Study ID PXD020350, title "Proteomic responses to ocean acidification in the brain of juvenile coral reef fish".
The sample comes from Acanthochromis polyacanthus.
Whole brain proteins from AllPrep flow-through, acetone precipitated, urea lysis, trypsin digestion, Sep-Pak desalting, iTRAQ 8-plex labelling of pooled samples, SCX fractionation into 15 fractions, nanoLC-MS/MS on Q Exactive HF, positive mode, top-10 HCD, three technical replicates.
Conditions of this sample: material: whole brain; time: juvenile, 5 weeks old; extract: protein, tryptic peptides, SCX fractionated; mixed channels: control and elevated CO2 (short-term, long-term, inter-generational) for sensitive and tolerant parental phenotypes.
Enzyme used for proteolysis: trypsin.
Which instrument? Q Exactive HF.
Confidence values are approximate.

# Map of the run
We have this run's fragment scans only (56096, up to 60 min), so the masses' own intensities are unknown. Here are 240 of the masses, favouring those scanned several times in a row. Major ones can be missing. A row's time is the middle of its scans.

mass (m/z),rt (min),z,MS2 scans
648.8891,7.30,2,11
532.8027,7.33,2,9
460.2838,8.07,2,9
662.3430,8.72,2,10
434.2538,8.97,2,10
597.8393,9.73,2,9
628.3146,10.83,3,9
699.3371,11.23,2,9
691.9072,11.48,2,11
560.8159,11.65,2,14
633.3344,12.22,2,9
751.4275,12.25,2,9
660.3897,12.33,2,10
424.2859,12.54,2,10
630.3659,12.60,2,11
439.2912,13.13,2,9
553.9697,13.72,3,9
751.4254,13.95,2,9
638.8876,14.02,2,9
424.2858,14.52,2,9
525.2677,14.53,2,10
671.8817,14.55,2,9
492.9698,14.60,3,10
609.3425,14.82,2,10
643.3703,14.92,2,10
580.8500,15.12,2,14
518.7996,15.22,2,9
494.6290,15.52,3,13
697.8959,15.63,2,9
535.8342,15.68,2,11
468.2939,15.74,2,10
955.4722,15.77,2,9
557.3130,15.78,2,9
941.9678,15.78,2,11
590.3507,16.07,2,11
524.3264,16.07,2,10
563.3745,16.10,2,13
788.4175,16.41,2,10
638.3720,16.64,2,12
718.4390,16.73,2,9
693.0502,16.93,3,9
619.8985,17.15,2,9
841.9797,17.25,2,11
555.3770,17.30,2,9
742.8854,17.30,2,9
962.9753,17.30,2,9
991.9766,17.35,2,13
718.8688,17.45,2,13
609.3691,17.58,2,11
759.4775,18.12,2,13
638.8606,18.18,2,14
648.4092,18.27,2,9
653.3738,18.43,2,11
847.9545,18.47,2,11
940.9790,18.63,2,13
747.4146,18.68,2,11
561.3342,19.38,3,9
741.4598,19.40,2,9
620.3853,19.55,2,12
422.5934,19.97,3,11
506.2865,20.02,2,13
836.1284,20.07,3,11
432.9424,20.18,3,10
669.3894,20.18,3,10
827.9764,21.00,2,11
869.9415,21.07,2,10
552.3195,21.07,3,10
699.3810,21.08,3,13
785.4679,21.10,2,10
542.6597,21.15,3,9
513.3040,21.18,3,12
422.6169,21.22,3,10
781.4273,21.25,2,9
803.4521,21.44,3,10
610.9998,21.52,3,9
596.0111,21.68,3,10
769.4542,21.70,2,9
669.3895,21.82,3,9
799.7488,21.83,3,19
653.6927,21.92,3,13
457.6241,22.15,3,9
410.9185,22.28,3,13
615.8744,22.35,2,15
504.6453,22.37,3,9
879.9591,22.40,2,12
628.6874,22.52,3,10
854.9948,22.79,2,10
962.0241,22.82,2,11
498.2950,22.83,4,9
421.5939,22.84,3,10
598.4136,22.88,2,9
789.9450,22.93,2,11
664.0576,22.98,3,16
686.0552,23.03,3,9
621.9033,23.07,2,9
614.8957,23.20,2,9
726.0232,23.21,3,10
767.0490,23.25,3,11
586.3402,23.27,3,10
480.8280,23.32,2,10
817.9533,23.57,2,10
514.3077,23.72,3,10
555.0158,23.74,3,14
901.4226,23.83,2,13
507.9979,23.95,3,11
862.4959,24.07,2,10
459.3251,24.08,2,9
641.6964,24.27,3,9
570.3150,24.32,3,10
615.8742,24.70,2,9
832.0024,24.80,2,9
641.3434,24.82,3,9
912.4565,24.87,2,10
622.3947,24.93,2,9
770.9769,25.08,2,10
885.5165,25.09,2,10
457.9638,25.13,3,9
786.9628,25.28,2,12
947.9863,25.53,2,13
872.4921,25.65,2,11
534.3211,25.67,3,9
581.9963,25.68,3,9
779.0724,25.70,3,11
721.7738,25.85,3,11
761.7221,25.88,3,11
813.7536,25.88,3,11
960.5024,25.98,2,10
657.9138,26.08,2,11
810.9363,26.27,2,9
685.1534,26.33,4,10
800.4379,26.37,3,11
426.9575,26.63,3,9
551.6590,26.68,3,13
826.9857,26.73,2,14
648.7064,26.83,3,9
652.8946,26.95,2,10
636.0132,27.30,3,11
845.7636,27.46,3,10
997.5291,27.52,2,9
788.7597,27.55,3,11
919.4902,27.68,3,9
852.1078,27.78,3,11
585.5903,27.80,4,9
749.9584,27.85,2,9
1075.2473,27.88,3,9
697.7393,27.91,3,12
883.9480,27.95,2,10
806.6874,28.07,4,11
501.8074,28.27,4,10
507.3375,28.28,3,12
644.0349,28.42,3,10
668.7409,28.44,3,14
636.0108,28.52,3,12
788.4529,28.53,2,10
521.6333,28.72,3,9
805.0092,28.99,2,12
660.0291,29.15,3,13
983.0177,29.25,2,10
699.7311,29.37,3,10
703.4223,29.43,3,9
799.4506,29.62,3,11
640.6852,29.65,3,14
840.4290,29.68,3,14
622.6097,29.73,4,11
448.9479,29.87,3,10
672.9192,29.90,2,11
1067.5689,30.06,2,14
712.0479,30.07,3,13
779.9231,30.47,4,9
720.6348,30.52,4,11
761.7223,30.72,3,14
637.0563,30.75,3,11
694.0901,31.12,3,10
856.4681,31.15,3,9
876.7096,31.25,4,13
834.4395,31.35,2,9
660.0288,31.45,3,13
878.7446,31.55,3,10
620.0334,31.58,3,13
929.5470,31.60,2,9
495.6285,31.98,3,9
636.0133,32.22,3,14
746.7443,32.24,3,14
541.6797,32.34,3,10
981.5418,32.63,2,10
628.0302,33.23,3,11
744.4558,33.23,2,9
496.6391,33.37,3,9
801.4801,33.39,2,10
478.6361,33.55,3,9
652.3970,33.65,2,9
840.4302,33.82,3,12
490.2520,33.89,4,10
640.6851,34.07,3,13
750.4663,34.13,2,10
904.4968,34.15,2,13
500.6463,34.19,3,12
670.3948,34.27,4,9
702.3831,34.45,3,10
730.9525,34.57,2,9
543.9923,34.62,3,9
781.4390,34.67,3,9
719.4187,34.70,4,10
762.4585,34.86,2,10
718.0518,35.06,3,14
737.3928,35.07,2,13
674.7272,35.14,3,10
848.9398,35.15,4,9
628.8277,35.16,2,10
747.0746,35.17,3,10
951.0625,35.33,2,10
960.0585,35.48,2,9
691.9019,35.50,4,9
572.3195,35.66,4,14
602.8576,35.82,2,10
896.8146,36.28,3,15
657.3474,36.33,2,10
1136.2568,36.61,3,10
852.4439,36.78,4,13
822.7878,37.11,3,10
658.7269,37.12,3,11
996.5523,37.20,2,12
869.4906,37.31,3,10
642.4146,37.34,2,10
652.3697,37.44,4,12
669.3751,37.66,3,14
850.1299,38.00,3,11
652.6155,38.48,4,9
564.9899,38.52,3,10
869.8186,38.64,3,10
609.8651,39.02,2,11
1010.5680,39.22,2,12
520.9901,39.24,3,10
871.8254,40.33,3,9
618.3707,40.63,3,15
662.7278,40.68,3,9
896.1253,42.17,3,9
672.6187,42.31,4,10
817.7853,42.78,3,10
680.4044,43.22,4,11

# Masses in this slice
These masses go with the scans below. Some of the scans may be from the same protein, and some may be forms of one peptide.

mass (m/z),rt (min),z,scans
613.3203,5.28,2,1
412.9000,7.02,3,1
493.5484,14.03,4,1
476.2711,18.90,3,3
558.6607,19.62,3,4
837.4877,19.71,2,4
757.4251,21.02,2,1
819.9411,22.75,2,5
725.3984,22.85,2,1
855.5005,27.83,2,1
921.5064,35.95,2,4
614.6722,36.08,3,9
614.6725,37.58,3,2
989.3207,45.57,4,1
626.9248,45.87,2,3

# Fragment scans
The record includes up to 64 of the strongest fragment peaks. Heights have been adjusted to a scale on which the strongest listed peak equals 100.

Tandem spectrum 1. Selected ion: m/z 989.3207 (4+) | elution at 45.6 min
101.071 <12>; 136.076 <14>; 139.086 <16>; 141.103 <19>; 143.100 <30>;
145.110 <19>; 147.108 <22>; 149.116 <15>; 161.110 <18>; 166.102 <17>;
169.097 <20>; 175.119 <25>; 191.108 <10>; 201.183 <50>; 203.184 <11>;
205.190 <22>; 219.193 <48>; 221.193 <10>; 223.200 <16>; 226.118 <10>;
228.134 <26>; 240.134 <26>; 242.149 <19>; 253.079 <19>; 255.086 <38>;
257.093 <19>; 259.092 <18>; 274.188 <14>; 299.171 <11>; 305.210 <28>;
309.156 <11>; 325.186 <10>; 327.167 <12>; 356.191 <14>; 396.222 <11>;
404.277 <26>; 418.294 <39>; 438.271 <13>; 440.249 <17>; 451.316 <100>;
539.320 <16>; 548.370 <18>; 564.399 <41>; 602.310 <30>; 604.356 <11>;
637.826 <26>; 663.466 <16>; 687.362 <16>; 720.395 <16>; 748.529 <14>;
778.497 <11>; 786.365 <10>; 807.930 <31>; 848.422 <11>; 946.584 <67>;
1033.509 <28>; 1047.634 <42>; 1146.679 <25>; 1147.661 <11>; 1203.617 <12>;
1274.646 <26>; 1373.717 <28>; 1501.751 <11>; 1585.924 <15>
Matched peaks: none made
Interpretation: unidentified

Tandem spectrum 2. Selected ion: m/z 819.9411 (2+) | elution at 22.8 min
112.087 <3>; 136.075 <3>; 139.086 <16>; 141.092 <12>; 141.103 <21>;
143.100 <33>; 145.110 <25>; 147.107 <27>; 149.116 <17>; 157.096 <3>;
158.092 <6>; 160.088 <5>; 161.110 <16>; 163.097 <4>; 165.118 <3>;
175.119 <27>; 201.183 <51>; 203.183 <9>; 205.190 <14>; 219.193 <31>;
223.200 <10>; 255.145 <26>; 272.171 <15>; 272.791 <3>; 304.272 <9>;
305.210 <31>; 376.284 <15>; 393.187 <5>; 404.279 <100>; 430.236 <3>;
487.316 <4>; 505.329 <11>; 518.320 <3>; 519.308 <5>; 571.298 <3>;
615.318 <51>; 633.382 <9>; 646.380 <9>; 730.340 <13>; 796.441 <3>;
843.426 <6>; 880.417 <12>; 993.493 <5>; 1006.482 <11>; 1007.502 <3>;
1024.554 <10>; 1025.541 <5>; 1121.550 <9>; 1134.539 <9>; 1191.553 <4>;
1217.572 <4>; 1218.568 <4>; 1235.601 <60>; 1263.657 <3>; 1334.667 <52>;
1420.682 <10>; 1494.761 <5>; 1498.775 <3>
Matched peaks: y(1) +R (175.12) | y(2) +P (272.17) | y(4) +GT (430.24) | y(6) +AN (615.32) | y(7) +D (730.34) | y(8) +I (843.43) | y(9) +Y (1006.48) | y(10) +Q (1134.54) | y(11) +T (1235.60) | b(1) +(+304.21)-V (404.28) | b(2) +T (505.33) | b(3) +Q (633.38) | b(4) +Y (796.44) | b(6) +ID (1024.55) | y(1)-NH3 (158.09) | y(2)-NH3 (255.15) | y(11)-H2O (1217.57) | y(11)-NH3 (1218.57) | b(2)-H2O (487.32) | a(1) (376.28) | imm. R-NH3 (112.09) | imm. Y (136.08) | intact tag (305.21)
Interpretation: (+304.21)-VTQYIDANGTPR (confidence 99%)
Further peaks fit a co-eluting peptide: (+304.21)-VNQIGTVTESMR, charge 2, m/z 819.94; its peaks: y(3) (393.19) | b(2) (518.32) | b(3) (646.38) | y(8) (880.42) | y(9) (993.49) | y(10) (1121.55)

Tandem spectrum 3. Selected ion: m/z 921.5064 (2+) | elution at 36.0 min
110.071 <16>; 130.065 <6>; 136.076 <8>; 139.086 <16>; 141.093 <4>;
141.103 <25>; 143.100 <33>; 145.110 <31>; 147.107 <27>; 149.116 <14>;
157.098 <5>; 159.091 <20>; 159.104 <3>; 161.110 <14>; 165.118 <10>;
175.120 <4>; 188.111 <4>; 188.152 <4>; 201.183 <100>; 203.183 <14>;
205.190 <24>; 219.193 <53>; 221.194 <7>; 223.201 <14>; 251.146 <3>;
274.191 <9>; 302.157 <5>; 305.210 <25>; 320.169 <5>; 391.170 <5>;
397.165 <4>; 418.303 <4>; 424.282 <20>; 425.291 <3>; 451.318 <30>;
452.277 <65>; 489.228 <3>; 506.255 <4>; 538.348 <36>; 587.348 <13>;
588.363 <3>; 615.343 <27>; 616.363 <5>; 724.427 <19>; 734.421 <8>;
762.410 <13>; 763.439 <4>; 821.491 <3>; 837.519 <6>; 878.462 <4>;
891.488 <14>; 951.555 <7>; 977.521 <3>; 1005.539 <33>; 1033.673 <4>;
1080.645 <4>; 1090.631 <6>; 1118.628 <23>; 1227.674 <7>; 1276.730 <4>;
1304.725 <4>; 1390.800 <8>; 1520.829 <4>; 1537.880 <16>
Matched peaks: y(1) +K(+304.21) (451.32) | y(2) +S (538.35) | y(3) +W (724.43) | y(4) +L (837.52) | y(5) +N (951.56) | y(7) +FE (1227.67) | b(1) +(+304.21)-F (452.28) | b(2) +Y (615.34) | b(3) +F (762.41) | a(1) (424.28) | a(2) (587.35) | a(3) (734.42) | imm. Y (136.08) | imm. W (159.09) | intact tag (305.21)
Interpretation: (+304.21)-FYFENLWSK(+304.21) (confidence 99%)

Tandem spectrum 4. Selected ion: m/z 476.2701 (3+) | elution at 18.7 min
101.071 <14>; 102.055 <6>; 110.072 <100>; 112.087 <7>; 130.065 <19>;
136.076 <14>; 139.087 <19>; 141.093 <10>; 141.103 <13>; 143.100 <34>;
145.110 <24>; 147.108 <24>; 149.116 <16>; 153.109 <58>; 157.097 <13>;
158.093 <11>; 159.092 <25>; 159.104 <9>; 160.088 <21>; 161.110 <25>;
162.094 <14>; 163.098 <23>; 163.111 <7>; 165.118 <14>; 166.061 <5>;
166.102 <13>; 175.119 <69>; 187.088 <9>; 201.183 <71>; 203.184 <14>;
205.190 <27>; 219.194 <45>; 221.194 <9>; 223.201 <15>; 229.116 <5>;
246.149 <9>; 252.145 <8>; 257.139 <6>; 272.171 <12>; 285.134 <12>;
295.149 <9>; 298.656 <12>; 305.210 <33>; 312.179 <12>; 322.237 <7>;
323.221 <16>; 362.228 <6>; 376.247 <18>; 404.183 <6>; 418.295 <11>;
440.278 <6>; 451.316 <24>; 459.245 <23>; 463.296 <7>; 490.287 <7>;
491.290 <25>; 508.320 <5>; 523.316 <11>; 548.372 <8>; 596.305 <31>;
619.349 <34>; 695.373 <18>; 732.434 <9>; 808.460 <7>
Matched peaks: y(1) +R (175.12) | y(2) +H (312.18) | y(3) +F (459.25) | y(4) +H (596.31) | y(4)++ (298.66) | y(5) +V (695.37) | y(6) +I (808.46) | b(1) +(+304.21)-W (491.29) | b(2) +Q (619.35) | b(3) +I (732.43) | y(1)-NH3 (158.09) | y(2)-NH3 (295.15) | a(1) (463.30) | imm. Q (101.07) | imm. H (110.07) | imm. R-NH3 (112.09) | imm. W (159.09) | intact tag (305.21)
Interpretation: (+304.21)-WQIVHFHR (confidence 99%)

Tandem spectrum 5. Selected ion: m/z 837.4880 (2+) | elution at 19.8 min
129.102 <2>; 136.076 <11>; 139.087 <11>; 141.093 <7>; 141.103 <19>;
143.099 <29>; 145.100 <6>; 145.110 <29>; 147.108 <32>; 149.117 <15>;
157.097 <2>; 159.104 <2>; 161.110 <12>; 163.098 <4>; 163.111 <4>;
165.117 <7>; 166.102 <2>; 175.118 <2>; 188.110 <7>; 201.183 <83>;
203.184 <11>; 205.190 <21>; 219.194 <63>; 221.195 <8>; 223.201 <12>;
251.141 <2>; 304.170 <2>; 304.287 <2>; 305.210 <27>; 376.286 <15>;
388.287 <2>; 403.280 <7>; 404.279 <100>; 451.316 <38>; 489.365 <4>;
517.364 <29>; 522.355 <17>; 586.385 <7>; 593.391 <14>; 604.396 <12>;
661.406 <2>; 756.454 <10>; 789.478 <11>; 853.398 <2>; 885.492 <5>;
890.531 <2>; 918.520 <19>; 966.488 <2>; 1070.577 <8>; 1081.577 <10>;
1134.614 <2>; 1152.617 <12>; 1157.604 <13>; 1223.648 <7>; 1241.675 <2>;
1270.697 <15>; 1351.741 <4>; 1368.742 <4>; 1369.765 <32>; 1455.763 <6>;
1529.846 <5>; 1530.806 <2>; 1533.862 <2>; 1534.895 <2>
Matched peaks: y(1) +K(+304.21) (451.32) | y(2) +A (522.36) | y(3) +A (593.39) | y(4) +Y (756.45) | y(5) +E (885.49) | y(7) +GQ (1070.58) | y(8) +S (1157.60) | y(9) +L (1270.70) | b(1) +(+304.21)-V (404.28) | b(2) +L (517.36) | b(3) +S (604.40) | b(4) +G (661.41) | b(5) +Q (789.48) | b(6) +E (918.52) | b(7) +Y (1081.58) | b(8) +A (1152.62) | b(9) +A (1223.65) | b(3)-H2O (586.39) | b(8)-H2O (1134.61) | a(1) (376.29) | a(2) (489.37) | imm. Y (136.08) | intact tag (305.21)
Interpretation: (+304.21)-VLSGQEYAAK(+304.21) (confidence 99%)

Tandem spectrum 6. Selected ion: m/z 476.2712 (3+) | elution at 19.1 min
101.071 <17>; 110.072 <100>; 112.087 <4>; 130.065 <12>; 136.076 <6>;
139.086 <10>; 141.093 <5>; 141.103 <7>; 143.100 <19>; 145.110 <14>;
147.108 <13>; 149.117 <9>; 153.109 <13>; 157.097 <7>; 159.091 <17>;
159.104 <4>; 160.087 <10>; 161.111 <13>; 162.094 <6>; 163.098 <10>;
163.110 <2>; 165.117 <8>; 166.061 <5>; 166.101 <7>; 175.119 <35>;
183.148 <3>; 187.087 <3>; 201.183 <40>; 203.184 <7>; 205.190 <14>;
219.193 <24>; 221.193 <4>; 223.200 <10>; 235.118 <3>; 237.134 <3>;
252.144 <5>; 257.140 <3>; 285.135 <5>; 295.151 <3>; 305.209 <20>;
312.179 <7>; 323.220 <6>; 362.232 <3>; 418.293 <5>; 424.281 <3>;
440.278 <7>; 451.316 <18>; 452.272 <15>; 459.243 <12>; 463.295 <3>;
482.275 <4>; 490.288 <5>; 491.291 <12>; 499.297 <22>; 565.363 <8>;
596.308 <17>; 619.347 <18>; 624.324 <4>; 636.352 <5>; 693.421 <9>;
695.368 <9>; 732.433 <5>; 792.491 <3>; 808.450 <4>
Same precursor as scan 4 and at about the same time. Shared peaks include that scan's b(2), b(3), y(1), y(2), y(3), y(4), y(5) and y(6).
Matched peaks: y(1) +R (175.12) | y(2) +H (312.18) | y(3) +F (459.24) | y(4) +H (596.31) | y(5) +V (695.37) | y(6) +I (808.45) | b(1) +(+304.21)-W (491.29) | b(2) +Q (619.35) | b(3) +I (732.43) | y(2)-NH3 (295.15) | a(1) (463.30) | imm. Q (101.07) | imm. H (110.07) | imm. R-NH3 (112.09) | imm. W (159.09) | intact tag (305.21)
Interpretation: (+304.21)-WQIVHFHR (confidence 99%)

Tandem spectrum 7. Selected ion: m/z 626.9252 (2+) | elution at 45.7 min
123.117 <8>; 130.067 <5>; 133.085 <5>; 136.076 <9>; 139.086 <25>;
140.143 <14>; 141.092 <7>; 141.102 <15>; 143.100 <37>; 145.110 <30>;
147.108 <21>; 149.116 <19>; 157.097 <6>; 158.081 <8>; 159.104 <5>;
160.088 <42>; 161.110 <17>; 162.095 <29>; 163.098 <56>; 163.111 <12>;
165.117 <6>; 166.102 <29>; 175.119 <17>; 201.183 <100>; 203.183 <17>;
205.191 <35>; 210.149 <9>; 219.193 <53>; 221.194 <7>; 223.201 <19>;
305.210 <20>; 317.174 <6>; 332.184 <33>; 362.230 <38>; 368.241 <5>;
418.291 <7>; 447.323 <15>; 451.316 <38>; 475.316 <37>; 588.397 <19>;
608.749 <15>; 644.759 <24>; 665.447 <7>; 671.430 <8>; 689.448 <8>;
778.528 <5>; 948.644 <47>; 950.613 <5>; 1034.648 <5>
Matched peaks: none made
Interpretation: unassigned

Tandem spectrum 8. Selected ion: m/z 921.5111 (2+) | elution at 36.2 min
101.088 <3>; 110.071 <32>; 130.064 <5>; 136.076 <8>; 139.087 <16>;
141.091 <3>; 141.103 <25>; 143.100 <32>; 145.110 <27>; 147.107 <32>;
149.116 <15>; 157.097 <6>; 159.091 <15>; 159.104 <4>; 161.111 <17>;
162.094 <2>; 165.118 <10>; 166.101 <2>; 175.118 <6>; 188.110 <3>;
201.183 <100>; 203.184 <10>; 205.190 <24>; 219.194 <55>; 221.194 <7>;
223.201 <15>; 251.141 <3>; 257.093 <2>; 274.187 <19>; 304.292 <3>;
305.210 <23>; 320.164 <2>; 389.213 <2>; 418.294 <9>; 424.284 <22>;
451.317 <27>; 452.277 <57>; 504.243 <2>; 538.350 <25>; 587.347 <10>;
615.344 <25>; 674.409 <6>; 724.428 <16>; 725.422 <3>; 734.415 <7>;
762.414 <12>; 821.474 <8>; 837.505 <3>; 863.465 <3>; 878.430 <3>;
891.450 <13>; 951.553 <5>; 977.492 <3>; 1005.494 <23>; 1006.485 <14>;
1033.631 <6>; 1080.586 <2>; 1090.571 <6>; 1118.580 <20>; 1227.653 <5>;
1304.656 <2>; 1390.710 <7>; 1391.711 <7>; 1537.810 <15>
The same precursor as scan 3 and at about the same time. Recurring here: that scan's b(2), b(3), y(1), y(2), y(3), y(4), y(5) and y(7).
Matched peaks: y(1) +K(+304.21) (451.32) | y(2) +S (538.35) | y(3) +W (724.43) | y(4) +L (837.51) | y(5) +N (951.55) | y(6) +E (1080.59) | y(7) +F (1227.65) | y(8) +Y (1390.71) | b(1) +(+304.21)-F (452.28) | b(2) +Y (615.34) | b(3) +F (762.41) | b(4) +E (891.45) | b(5) +N (1005.49) | b(6) +L (1118.58) | b(7) +W (1304.66) | b(8) +S (1391.71) | a(1) (424.28) | a(2) (587.35) | a(3) (734.42) | a(5) (977.49) | int. FENL (504.24) | imm. Y (136.08) | imm. W (159.09) | intact tag (305.21)
Interpretation: (+304.21)-FYFENLWSK(+304.21) (confidence 90%)

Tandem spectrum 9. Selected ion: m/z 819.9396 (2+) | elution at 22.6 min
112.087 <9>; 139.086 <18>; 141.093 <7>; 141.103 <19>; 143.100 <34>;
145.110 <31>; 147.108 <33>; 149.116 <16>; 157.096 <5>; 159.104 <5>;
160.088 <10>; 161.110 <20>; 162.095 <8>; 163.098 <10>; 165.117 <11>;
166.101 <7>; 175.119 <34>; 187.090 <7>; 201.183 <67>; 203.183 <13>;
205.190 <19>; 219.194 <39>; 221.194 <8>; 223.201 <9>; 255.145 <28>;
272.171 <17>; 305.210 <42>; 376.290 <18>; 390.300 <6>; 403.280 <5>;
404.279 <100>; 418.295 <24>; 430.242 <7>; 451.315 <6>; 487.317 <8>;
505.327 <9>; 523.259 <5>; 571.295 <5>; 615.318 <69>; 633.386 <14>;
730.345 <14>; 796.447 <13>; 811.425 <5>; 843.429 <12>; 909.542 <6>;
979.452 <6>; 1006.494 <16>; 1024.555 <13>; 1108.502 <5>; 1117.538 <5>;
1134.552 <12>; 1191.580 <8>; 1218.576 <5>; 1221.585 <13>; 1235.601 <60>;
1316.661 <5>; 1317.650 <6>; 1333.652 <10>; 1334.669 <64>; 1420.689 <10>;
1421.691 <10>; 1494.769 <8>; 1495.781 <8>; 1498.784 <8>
The same precursor as scan 2 and at about the same time. The peaks in common include that scan's y(2), y(4), y(6), y(7), y(8), y(9), y(10) and y(11).
Matched peaks: y(1) +R (175.12) | y(2) +P (272.17) | y(4) +GT (430.24) | y(6) +AN (615.32) | y(7) +D (730.35) | y(8) +I (843.43) | y(9) +Y (1006.49) | y(10) +Q (1134.55) | y(11) +T (1235.60) | b(1) +(+304.21)-V (404.28) | b(2) +T (505.33) | b(3) +Q (633.39) | b(4) +Y (796.45) | b(5) +I (909.54) | b(6) +D (1024.56) | y(2)-NH3 (255.15) | y(11)-NH3 (1218.58) | b(2)-H2O (487.32) | a(1) (376.29) | precursor-NH3++ (811.43) | imm. R-NH3 (112.09) | intact tag (305.21)
Interpretation: (+304.21)-VTQYIDANGTPR (confidence 99%)
Further peaks fit a co-eluting peptide: (+304.21)-IIEAQQESFNR, charge 2, m/z 819.94; its peaks: y(4) (523.26) | y(8) (979.45) | y(9) (1108.50) | y(10) (1221.59)

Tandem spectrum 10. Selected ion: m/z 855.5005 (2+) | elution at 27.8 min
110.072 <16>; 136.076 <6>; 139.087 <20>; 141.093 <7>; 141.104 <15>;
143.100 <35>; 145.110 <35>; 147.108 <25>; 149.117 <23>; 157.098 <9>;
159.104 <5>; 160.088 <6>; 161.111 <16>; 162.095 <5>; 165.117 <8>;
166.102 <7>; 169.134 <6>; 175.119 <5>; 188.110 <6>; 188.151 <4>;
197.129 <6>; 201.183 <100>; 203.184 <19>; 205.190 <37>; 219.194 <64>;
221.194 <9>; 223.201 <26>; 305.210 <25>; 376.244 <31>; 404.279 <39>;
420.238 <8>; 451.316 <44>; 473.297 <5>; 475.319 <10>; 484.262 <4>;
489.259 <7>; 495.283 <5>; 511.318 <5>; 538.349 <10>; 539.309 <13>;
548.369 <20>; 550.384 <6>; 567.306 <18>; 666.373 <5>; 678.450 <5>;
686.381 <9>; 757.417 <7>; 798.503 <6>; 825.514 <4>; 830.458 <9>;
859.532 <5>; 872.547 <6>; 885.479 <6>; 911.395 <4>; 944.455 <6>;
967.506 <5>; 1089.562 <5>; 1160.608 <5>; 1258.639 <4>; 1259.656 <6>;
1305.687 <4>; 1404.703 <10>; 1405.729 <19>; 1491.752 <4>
Matched peaks: y(1) +K(+304.21) (451.32) | y(2) +V (550.38) | y(4) +GA (678.45) | y(5) +F (825.51) | b(1) +(+304.21)-A (376.24) | b(2) +Y (539.31) | b(3) +F (686.38) | b(4) +A (757.42) | b(5) +Q (885.48) | b(7) +FG (1089.56) | b(8) +A (1160.61) | b(9) +V (1259.66) | a(2) (511.32) | imm. Y (136.08) | intact tag (305.21)
Interpretation: (+304.21)-AYFAQFGAVK(+304.21) (confidence 90%)

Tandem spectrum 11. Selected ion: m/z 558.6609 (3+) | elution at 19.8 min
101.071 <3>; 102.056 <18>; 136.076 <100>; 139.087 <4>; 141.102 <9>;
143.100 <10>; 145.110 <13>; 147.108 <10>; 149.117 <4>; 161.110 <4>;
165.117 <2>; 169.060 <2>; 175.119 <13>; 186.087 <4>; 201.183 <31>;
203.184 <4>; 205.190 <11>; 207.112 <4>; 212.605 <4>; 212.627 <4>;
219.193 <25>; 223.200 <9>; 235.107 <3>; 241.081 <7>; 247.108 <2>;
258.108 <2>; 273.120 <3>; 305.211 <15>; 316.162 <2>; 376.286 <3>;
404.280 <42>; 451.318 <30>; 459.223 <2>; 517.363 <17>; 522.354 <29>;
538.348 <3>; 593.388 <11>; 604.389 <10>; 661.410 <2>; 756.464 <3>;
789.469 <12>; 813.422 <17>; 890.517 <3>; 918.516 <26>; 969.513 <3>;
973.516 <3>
The same neutral mass as scan 5, in a different charge state and at about the same time. The peaks in common include that scan's b(3), b(4), b(5), b(6), y(1), y(2), y(3) and y(4).
Matched peaks: y(1) +K(+304.21) (451.32) | y(2) +A (522.35) | y(3) +A (593.39) | y(4) +Y (756.46) | b(1) +(+304.21)-V (404.28) | b(2) +L (517.36) | b(3) +S (604.39) | b(4) +G (661.41) | b(5) +Q (789.47) | b(6) +E (918.52) | a(1) (376.29) | a(6) (890.52) | int. GQ (186.09) | int. YA-CO (207.11) | int. YA (235.11) | int. QE (258.11) | int. SGQ (273.12) | imm. Q (101.07) | imm. E (102.06) | imm. Y (136.08) | intact tag (305.21)
Interpretation: (+304.21)-VLSGQEYAAK(+304.21) (confidence 99%)

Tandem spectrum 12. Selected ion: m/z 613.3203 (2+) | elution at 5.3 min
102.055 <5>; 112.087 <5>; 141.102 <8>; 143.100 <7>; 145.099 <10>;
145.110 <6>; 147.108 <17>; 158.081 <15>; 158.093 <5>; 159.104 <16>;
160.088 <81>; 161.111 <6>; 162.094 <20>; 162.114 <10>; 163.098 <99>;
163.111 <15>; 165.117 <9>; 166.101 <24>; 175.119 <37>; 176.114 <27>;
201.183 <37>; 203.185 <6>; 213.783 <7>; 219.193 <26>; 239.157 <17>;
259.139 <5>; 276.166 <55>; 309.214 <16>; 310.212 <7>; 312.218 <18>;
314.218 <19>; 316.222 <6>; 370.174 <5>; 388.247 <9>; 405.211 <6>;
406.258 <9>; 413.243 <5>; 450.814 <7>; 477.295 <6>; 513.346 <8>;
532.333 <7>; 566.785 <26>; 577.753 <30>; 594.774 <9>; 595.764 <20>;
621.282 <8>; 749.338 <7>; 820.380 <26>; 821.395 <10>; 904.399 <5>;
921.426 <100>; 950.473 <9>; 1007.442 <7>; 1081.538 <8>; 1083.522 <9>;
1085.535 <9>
Matched peaks: y(1) +R (175.12) | y(2) +T (276.17) | y(3) +E (405.21) | y(5) +SE (621.28) | y(6) +Q (749.34) | y(7) +A (820.38) | b(1) +(+304.21)-T (406.26) | b(2) +A (477.30) | b(6) (950.47) | y(1)-NH3 (158.09) | y(2)-NH3 (259.14) | imm. E (102.06) | imm. R-NH3 (112.09)
Interpretation: (+304.21)-TAQSEETR (confidence 99%)

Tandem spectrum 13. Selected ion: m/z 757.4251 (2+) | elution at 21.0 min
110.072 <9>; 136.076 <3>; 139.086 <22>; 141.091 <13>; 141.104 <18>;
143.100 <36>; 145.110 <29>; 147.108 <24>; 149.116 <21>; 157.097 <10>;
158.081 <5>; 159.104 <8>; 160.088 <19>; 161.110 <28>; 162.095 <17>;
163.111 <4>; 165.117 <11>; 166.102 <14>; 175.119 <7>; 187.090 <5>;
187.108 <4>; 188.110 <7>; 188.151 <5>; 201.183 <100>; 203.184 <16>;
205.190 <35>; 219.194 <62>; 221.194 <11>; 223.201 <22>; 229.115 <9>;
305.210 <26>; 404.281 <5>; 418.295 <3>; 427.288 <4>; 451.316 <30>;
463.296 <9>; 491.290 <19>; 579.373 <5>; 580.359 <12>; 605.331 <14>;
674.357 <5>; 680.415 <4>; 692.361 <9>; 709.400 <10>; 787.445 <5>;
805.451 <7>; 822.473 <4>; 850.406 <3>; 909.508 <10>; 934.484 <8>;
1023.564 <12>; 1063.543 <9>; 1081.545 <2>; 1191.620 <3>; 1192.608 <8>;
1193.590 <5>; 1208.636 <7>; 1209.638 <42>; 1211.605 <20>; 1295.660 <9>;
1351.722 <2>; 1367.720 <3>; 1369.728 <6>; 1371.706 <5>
Matched peaks: y(1) +K(+304.21) (451.32) | y(2) +E (580.36) | y(3) +E (709.40) | y(4) +I (822.47) | y(5) +S (909.51) | y(6) +N (1023.56) | b(1) +(+304.21)-W (491.29) | b(2) +N (605.33) | b(3) +S (692.36) | b(4) +I (805.45) | b(5) +E (934.48) | b(6) +E (1063.54) | b(3)-H2O (674.36) | b(4)-H2O (787.45) | a(1) (463.30) | intact tag (305.21)
Interpretation: (+304.21)-WNSIEEK(+304.21) (confidence 99%)

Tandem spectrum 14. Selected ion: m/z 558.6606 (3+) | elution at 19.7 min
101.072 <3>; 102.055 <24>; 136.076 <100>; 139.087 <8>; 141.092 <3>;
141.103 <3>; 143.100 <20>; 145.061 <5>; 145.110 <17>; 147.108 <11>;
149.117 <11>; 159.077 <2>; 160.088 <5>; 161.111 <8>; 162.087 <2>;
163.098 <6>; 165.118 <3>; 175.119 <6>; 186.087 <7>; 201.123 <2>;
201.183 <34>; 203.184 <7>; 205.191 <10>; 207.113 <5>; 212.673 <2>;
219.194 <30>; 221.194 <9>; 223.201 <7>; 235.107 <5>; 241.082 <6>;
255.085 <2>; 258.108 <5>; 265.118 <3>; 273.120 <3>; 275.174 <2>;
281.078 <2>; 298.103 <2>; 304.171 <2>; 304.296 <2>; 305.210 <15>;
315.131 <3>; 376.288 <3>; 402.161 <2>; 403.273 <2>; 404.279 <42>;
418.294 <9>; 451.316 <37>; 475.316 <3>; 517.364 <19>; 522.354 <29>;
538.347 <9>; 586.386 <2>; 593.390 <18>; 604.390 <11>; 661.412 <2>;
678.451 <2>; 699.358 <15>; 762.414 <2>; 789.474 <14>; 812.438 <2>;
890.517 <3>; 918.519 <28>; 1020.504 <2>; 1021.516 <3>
The same precursor as scan 11 and at about the same time. Shared peaks include scan 11's b(2), b(3), b(4), b(5), b(6), y(1), y(2) and y(3).
Matched peaks: y(1) +K(+304.21) (451.32) | y(2) +A (522.35) | y(3) +A (593.39) | b(1) +(+304.21)-V (404.28) | b(2) +L (517.36) | b(3) +S (604.39) | b(4) +G (661.41) | b(5) +Q (789.47) | b(6) +E (918.52) | b(3)-H2O (586.39) | a(1) (376.29) | a(6) (890.52) | int. SG (145.06) | int. GQ (186.09) | int. LS (201.12) | int. YA-CO (207.11) | int. YA (235.11) | int. QE (258.11) | int. SGQ (273.12) | int. GQE (315.13) | int. SGQE (402.16) | imm. Q (101.07) | imm. E (102.06) | imm. Y (136.08) | intact tag (305.21)
Interpretation: (+304.21)-VLSGQEYAAK(+304.21) (confidence 99%)

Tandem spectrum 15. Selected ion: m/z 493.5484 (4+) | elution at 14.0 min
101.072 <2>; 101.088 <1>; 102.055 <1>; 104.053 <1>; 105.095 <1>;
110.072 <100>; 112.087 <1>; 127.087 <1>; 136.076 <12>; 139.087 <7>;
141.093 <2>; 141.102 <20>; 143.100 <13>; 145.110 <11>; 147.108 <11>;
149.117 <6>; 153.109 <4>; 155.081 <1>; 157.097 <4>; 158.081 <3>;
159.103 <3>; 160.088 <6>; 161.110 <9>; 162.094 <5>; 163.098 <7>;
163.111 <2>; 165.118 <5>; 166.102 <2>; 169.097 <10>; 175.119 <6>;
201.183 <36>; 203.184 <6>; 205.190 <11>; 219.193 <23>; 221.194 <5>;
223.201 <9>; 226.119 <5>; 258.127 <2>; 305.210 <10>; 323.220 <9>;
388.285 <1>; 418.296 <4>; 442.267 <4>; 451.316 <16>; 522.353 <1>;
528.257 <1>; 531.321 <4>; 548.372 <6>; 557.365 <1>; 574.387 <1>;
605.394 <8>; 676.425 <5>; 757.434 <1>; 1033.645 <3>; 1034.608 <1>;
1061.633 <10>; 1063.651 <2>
Matched peaks: none made
Interpretation: unidentified

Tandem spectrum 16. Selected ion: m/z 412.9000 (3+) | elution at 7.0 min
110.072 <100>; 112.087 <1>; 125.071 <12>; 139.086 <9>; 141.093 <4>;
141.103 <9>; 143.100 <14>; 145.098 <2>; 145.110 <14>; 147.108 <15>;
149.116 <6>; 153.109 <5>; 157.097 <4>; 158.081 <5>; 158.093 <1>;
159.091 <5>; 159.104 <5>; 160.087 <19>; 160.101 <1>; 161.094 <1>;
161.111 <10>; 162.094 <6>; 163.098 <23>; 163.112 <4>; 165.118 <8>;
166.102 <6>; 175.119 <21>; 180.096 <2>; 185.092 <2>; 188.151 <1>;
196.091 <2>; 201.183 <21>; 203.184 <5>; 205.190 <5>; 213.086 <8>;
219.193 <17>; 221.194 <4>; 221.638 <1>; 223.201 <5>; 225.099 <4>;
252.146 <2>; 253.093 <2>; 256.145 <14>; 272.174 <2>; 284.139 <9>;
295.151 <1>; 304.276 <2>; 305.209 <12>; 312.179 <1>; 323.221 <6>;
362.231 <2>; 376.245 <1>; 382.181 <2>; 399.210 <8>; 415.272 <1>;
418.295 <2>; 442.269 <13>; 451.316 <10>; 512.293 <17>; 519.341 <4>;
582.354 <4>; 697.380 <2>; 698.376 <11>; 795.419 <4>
Matched peaks: y(1) +R (175.12) | y(2) +H (312.18) | y(3) +S (399.21) | y(4) +I (512.29) | y(5) +W (698.38) | y(6) +P (795.42) | b(1) +(+304.21)-H (442.27) | b(1)++ (221.64) | y(1)-NH3 (158.09) | y(2)-NH3 (295.15) | y(3)-NH3 (382.18) | imm. H (110.07) | imm. R-NH3 (112.09) | imm. W (159.09)
Interpretation: (+304.21)-HPWISHR (confidence 99%)

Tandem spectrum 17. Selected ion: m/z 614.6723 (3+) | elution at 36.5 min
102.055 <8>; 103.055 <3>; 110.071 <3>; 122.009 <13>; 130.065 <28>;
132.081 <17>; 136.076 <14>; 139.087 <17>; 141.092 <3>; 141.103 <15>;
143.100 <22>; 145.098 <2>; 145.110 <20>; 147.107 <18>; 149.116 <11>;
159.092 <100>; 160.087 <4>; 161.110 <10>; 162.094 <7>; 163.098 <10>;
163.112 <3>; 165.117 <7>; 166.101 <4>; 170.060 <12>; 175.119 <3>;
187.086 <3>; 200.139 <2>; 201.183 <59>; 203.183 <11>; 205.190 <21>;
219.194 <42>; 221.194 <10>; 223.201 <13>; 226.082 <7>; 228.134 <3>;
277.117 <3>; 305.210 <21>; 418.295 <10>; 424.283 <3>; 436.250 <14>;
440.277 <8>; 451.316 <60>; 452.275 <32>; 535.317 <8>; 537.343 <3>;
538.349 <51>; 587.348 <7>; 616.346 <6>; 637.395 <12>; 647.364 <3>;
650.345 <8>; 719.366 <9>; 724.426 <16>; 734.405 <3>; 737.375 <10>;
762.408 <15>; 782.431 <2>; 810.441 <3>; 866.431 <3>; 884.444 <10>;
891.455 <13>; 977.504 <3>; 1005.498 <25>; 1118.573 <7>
The same neutral mass as scan 3, in a different charge state. The peaks in common include that scan's b(1), b(3), y(1), y(2) and y(3).
Matched peaks: y(1) +K(+304.21) (451.32) | y(2) +S (538.35) | y(3) +W (724.43) | b(1) +(+304.21)-F (452.28) | b(3) +YF (762.41) | b(4) +E (891.46) | b(5) +N (1005.50) | b(6) +L (1118.57) | a(1) (424.28) | a(2) (587.35) | a(3) (734.41) | a(5) (977.50) | imm. E (102.06) | imm. Y (136.08) | imm. W (159.09) | intact tag (305.21)
Interpretation: (+304.21)-FYFENLWSK(+304.21) (confidence 99%)

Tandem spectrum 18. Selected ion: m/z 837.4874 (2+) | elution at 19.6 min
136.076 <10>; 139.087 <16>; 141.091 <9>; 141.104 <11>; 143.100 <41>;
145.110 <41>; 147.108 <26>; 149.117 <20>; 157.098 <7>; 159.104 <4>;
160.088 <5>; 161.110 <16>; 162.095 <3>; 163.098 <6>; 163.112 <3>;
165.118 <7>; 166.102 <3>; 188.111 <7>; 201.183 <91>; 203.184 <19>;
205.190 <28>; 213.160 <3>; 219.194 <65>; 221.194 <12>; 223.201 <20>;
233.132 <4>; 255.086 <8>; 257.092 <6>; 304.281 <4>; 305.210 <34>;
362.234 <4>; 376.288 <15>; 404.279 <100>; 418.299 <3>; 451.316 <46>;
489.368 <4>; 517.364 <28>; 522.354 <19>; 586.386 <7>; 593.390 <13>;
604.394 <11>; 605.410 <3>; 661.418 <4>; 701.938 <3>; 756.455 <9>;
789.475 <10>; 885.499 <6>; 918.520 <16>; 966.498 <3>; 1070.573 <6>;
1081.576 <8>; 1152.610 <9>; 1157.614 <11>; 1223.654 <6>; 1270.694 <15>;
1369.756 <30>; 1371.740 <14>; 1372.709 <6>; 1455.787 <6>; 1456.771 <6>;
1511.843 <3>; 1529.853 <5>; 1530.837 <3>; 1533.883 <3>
Same neutral mass as scan 14, at another charge and at about the same time. The peaks in common include scan 14's b(2), b(3), b(4), b(5), b(6), y(1), y(2) and y(3).
Matched peaks: y(1) +K(+304.21) (451.32) | y(2) +A (522.35) | y(3) +A (593.39) | y(4) +Y (756.46) | y(5) +E (885.50) | y(7) +GQ (1070.57) | y(8) +S (1157.61) | y(9) +L (1270.69) | b(1) +(+304.21)-V (404.28) | b(2) +L (517.36) | b(3) +S (604.39) | b(4) +G (661.42) | b(5) +Q (789.48) | b(6) +E (918.52) | b(7) +Y (1081.58) | b(8) +A (1152.61) | b(9) +A (1223.65) | b(3)-H2O (586.39) | a(1) (376.29) | a(2) (489.37) | imm. Y (136.08) | intact tag (305.21)
Interpretation: (+304.21)-VLSGQEYAAK(+304.21) (confidence 99%)

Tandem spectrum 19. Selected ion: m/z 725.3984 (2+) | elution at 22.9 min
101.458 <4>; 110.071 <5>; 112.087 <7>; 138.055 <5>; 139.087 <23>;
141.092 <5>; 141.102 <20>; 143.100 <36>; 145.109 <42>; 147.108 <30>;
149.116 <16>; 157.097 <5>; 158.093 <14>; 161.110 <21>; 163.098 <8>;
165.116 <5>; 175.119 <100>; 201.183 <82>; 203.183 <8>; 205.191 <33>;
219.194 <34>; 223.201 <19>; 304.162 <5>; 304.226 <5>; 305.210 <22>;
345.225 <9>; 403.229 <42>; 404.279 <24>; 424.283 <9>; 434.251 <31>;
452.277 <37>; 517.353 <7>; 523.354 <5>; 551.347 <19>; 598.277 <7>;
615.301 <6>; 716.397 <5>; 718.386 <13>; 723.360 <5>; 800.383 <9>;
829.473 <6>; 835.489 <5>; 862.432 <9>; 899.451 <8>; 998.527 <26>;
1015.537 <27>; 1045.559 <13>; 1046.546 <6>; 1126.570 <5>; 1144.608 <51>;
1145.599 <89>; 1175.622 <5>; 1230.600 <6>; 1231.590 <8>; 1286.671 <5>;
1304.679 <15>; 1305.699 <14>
Matched peaks: y(1) +R (175.12) | y(2) +E (304.16) | y(3) +V (403.23) | y(5) +PD (615.30) | y(7) +AN (800.38) | y(8) +V (899.45) | y(9) +V (998.53) | b(1) +(+304.21)-F (452.28) | b(2) +V (551.35) | b(5) +VAN (835.49) | y(1)-NH3 (158.09) | y(5)-NH3 (598.28) | a(1) (424.28) | a(2) (523.35) | precursor-H2O++ (716.40) | imm. R-NH3 (112.09) | intact tag (305.21)
Interpretation: (+304.21)-FVVANPDVER (confidence 90%)

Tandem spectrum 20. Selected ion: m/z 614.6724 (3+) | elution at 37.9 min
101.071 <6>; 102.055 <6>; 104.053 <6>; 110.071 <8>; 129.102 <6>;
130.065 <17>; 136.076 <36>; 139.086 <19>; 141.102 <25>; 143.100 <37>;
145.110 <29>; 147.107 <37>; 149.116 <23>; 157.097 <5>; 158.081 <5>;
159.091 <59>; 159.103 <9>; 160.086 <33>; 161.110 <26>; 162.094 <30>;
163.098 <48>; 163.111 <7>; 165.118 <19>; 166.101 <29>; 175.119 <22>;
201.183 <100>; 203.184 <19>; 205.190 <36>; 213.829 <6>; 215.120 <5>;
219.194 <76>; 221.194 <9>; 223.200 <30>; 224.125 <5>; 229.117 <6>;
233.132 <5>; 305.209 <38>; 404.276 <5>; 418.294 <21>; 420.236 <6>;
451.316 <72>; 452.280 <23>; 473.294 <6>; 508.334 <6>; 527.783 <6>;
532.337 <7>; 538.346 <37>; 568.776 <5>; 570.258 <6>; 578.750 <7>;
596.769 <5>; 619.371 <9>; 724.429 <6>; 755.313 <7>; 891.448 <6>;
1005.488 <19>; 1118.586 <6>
Same precursor as scan 17. The peaks in common include scan 17's b(1), b(4), b(5), b(6), y(1), y(2) and y(3).
Matched peaks: y(1) +K(+304.21) (451.32) | y(2) +S (538.35) | y(3) +W (724.43) | b(1) +(+304.21)-F (452.28) | b(4) +YFE (891.45) | b(5) +N (1005.49) | b(6) +L (1118.59) | imm. E (102.06) | imm. Y (136.08) | imm. W (159.09) | intact tag (305.21)
Interpretation: (+304.21)-FYFENLWSK(+304.21) (confidence 99%)

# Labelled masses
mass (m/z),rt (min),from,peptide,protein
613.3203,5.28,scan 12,(+304.21)-TAQSEETR,calcium/calmodulin-dependent protein kinase (A0A3Q1FPN7)
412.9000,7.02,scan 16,(+304.21)-HPWISHR,calcium/calmodulin-dependent protein kinase (A0A3Q1FPN7)
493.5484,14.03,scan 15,unassigned,-
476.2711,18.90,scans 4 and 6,(+304.21)-WQIVHFHR,calcium/calmodulin-dependent protein kinase (A0A3Q1FPN7)
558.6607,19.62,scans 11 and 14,(+304.21)-VLSGQEYAAK(+304.21),calcium/calmodulin-dependent protein kinase (A0A3Q1FPN7)
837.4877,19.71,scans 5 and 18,(+304.21)-VLSGQEYAAK(+304.21),calcium/calmodulin-dependent protein kinase (A0A3Q1FPN7)
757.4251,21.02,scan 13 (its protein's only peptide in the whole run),(+304.21)-WNSIEEK(+304.21),E3 ubiquitin-protein ligase CHIP (A0A3Q1FRA8) (rests on one peptide)
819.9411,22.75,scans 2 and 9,(+304.21)-VTQYIDANGTPR,calcium/calmodulin-dependent protein kinase (A0A3Q1FPN7)
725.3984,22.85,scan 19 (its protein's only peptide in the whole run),(+304.21)-FVVANPDVER,Microsomal glutathione S-transferase 1 (A0A3Q1G6K5) (rests on one peptide)
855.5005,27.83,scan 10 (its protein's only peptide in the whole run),(+304.21)-AYFAQFGAVK(+304.21),SRA stem-loop interacting RNA binding protein (A0A3Q1EY55) (rests on one peptide)
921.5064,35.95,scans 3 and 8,(+304.21)-FYFENLWSK(+304.21),calcium/calmodulin-dependent protein kinase (A0A3Q1FPN7)
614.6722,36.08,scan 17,(+304.21)-FYFENLWSK(+304.21),calcium/calmodulin-dependent protein kinase (A0A3Q1FPN7)
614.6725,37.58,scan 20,(+304.21)-FYFENLWSK(+304.21),calcium/calmodulin-dependent protein kinase (A0A3Q1FPN7)
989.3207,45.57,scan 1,unassigned,-
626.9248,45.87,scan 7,unassigned,-

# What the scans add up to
- Scans 2, 3, 4, 5, 6, 8, 9, 11, 12, 14, 16, 17, 18 and 20: 6 peptides of calcium/calmodulin-dependent protein kinase (A0A3Q1FPN7). These scans cover residues 33-42, 268-274, 397-405, 434-453 and 462-469 of its 478 residues.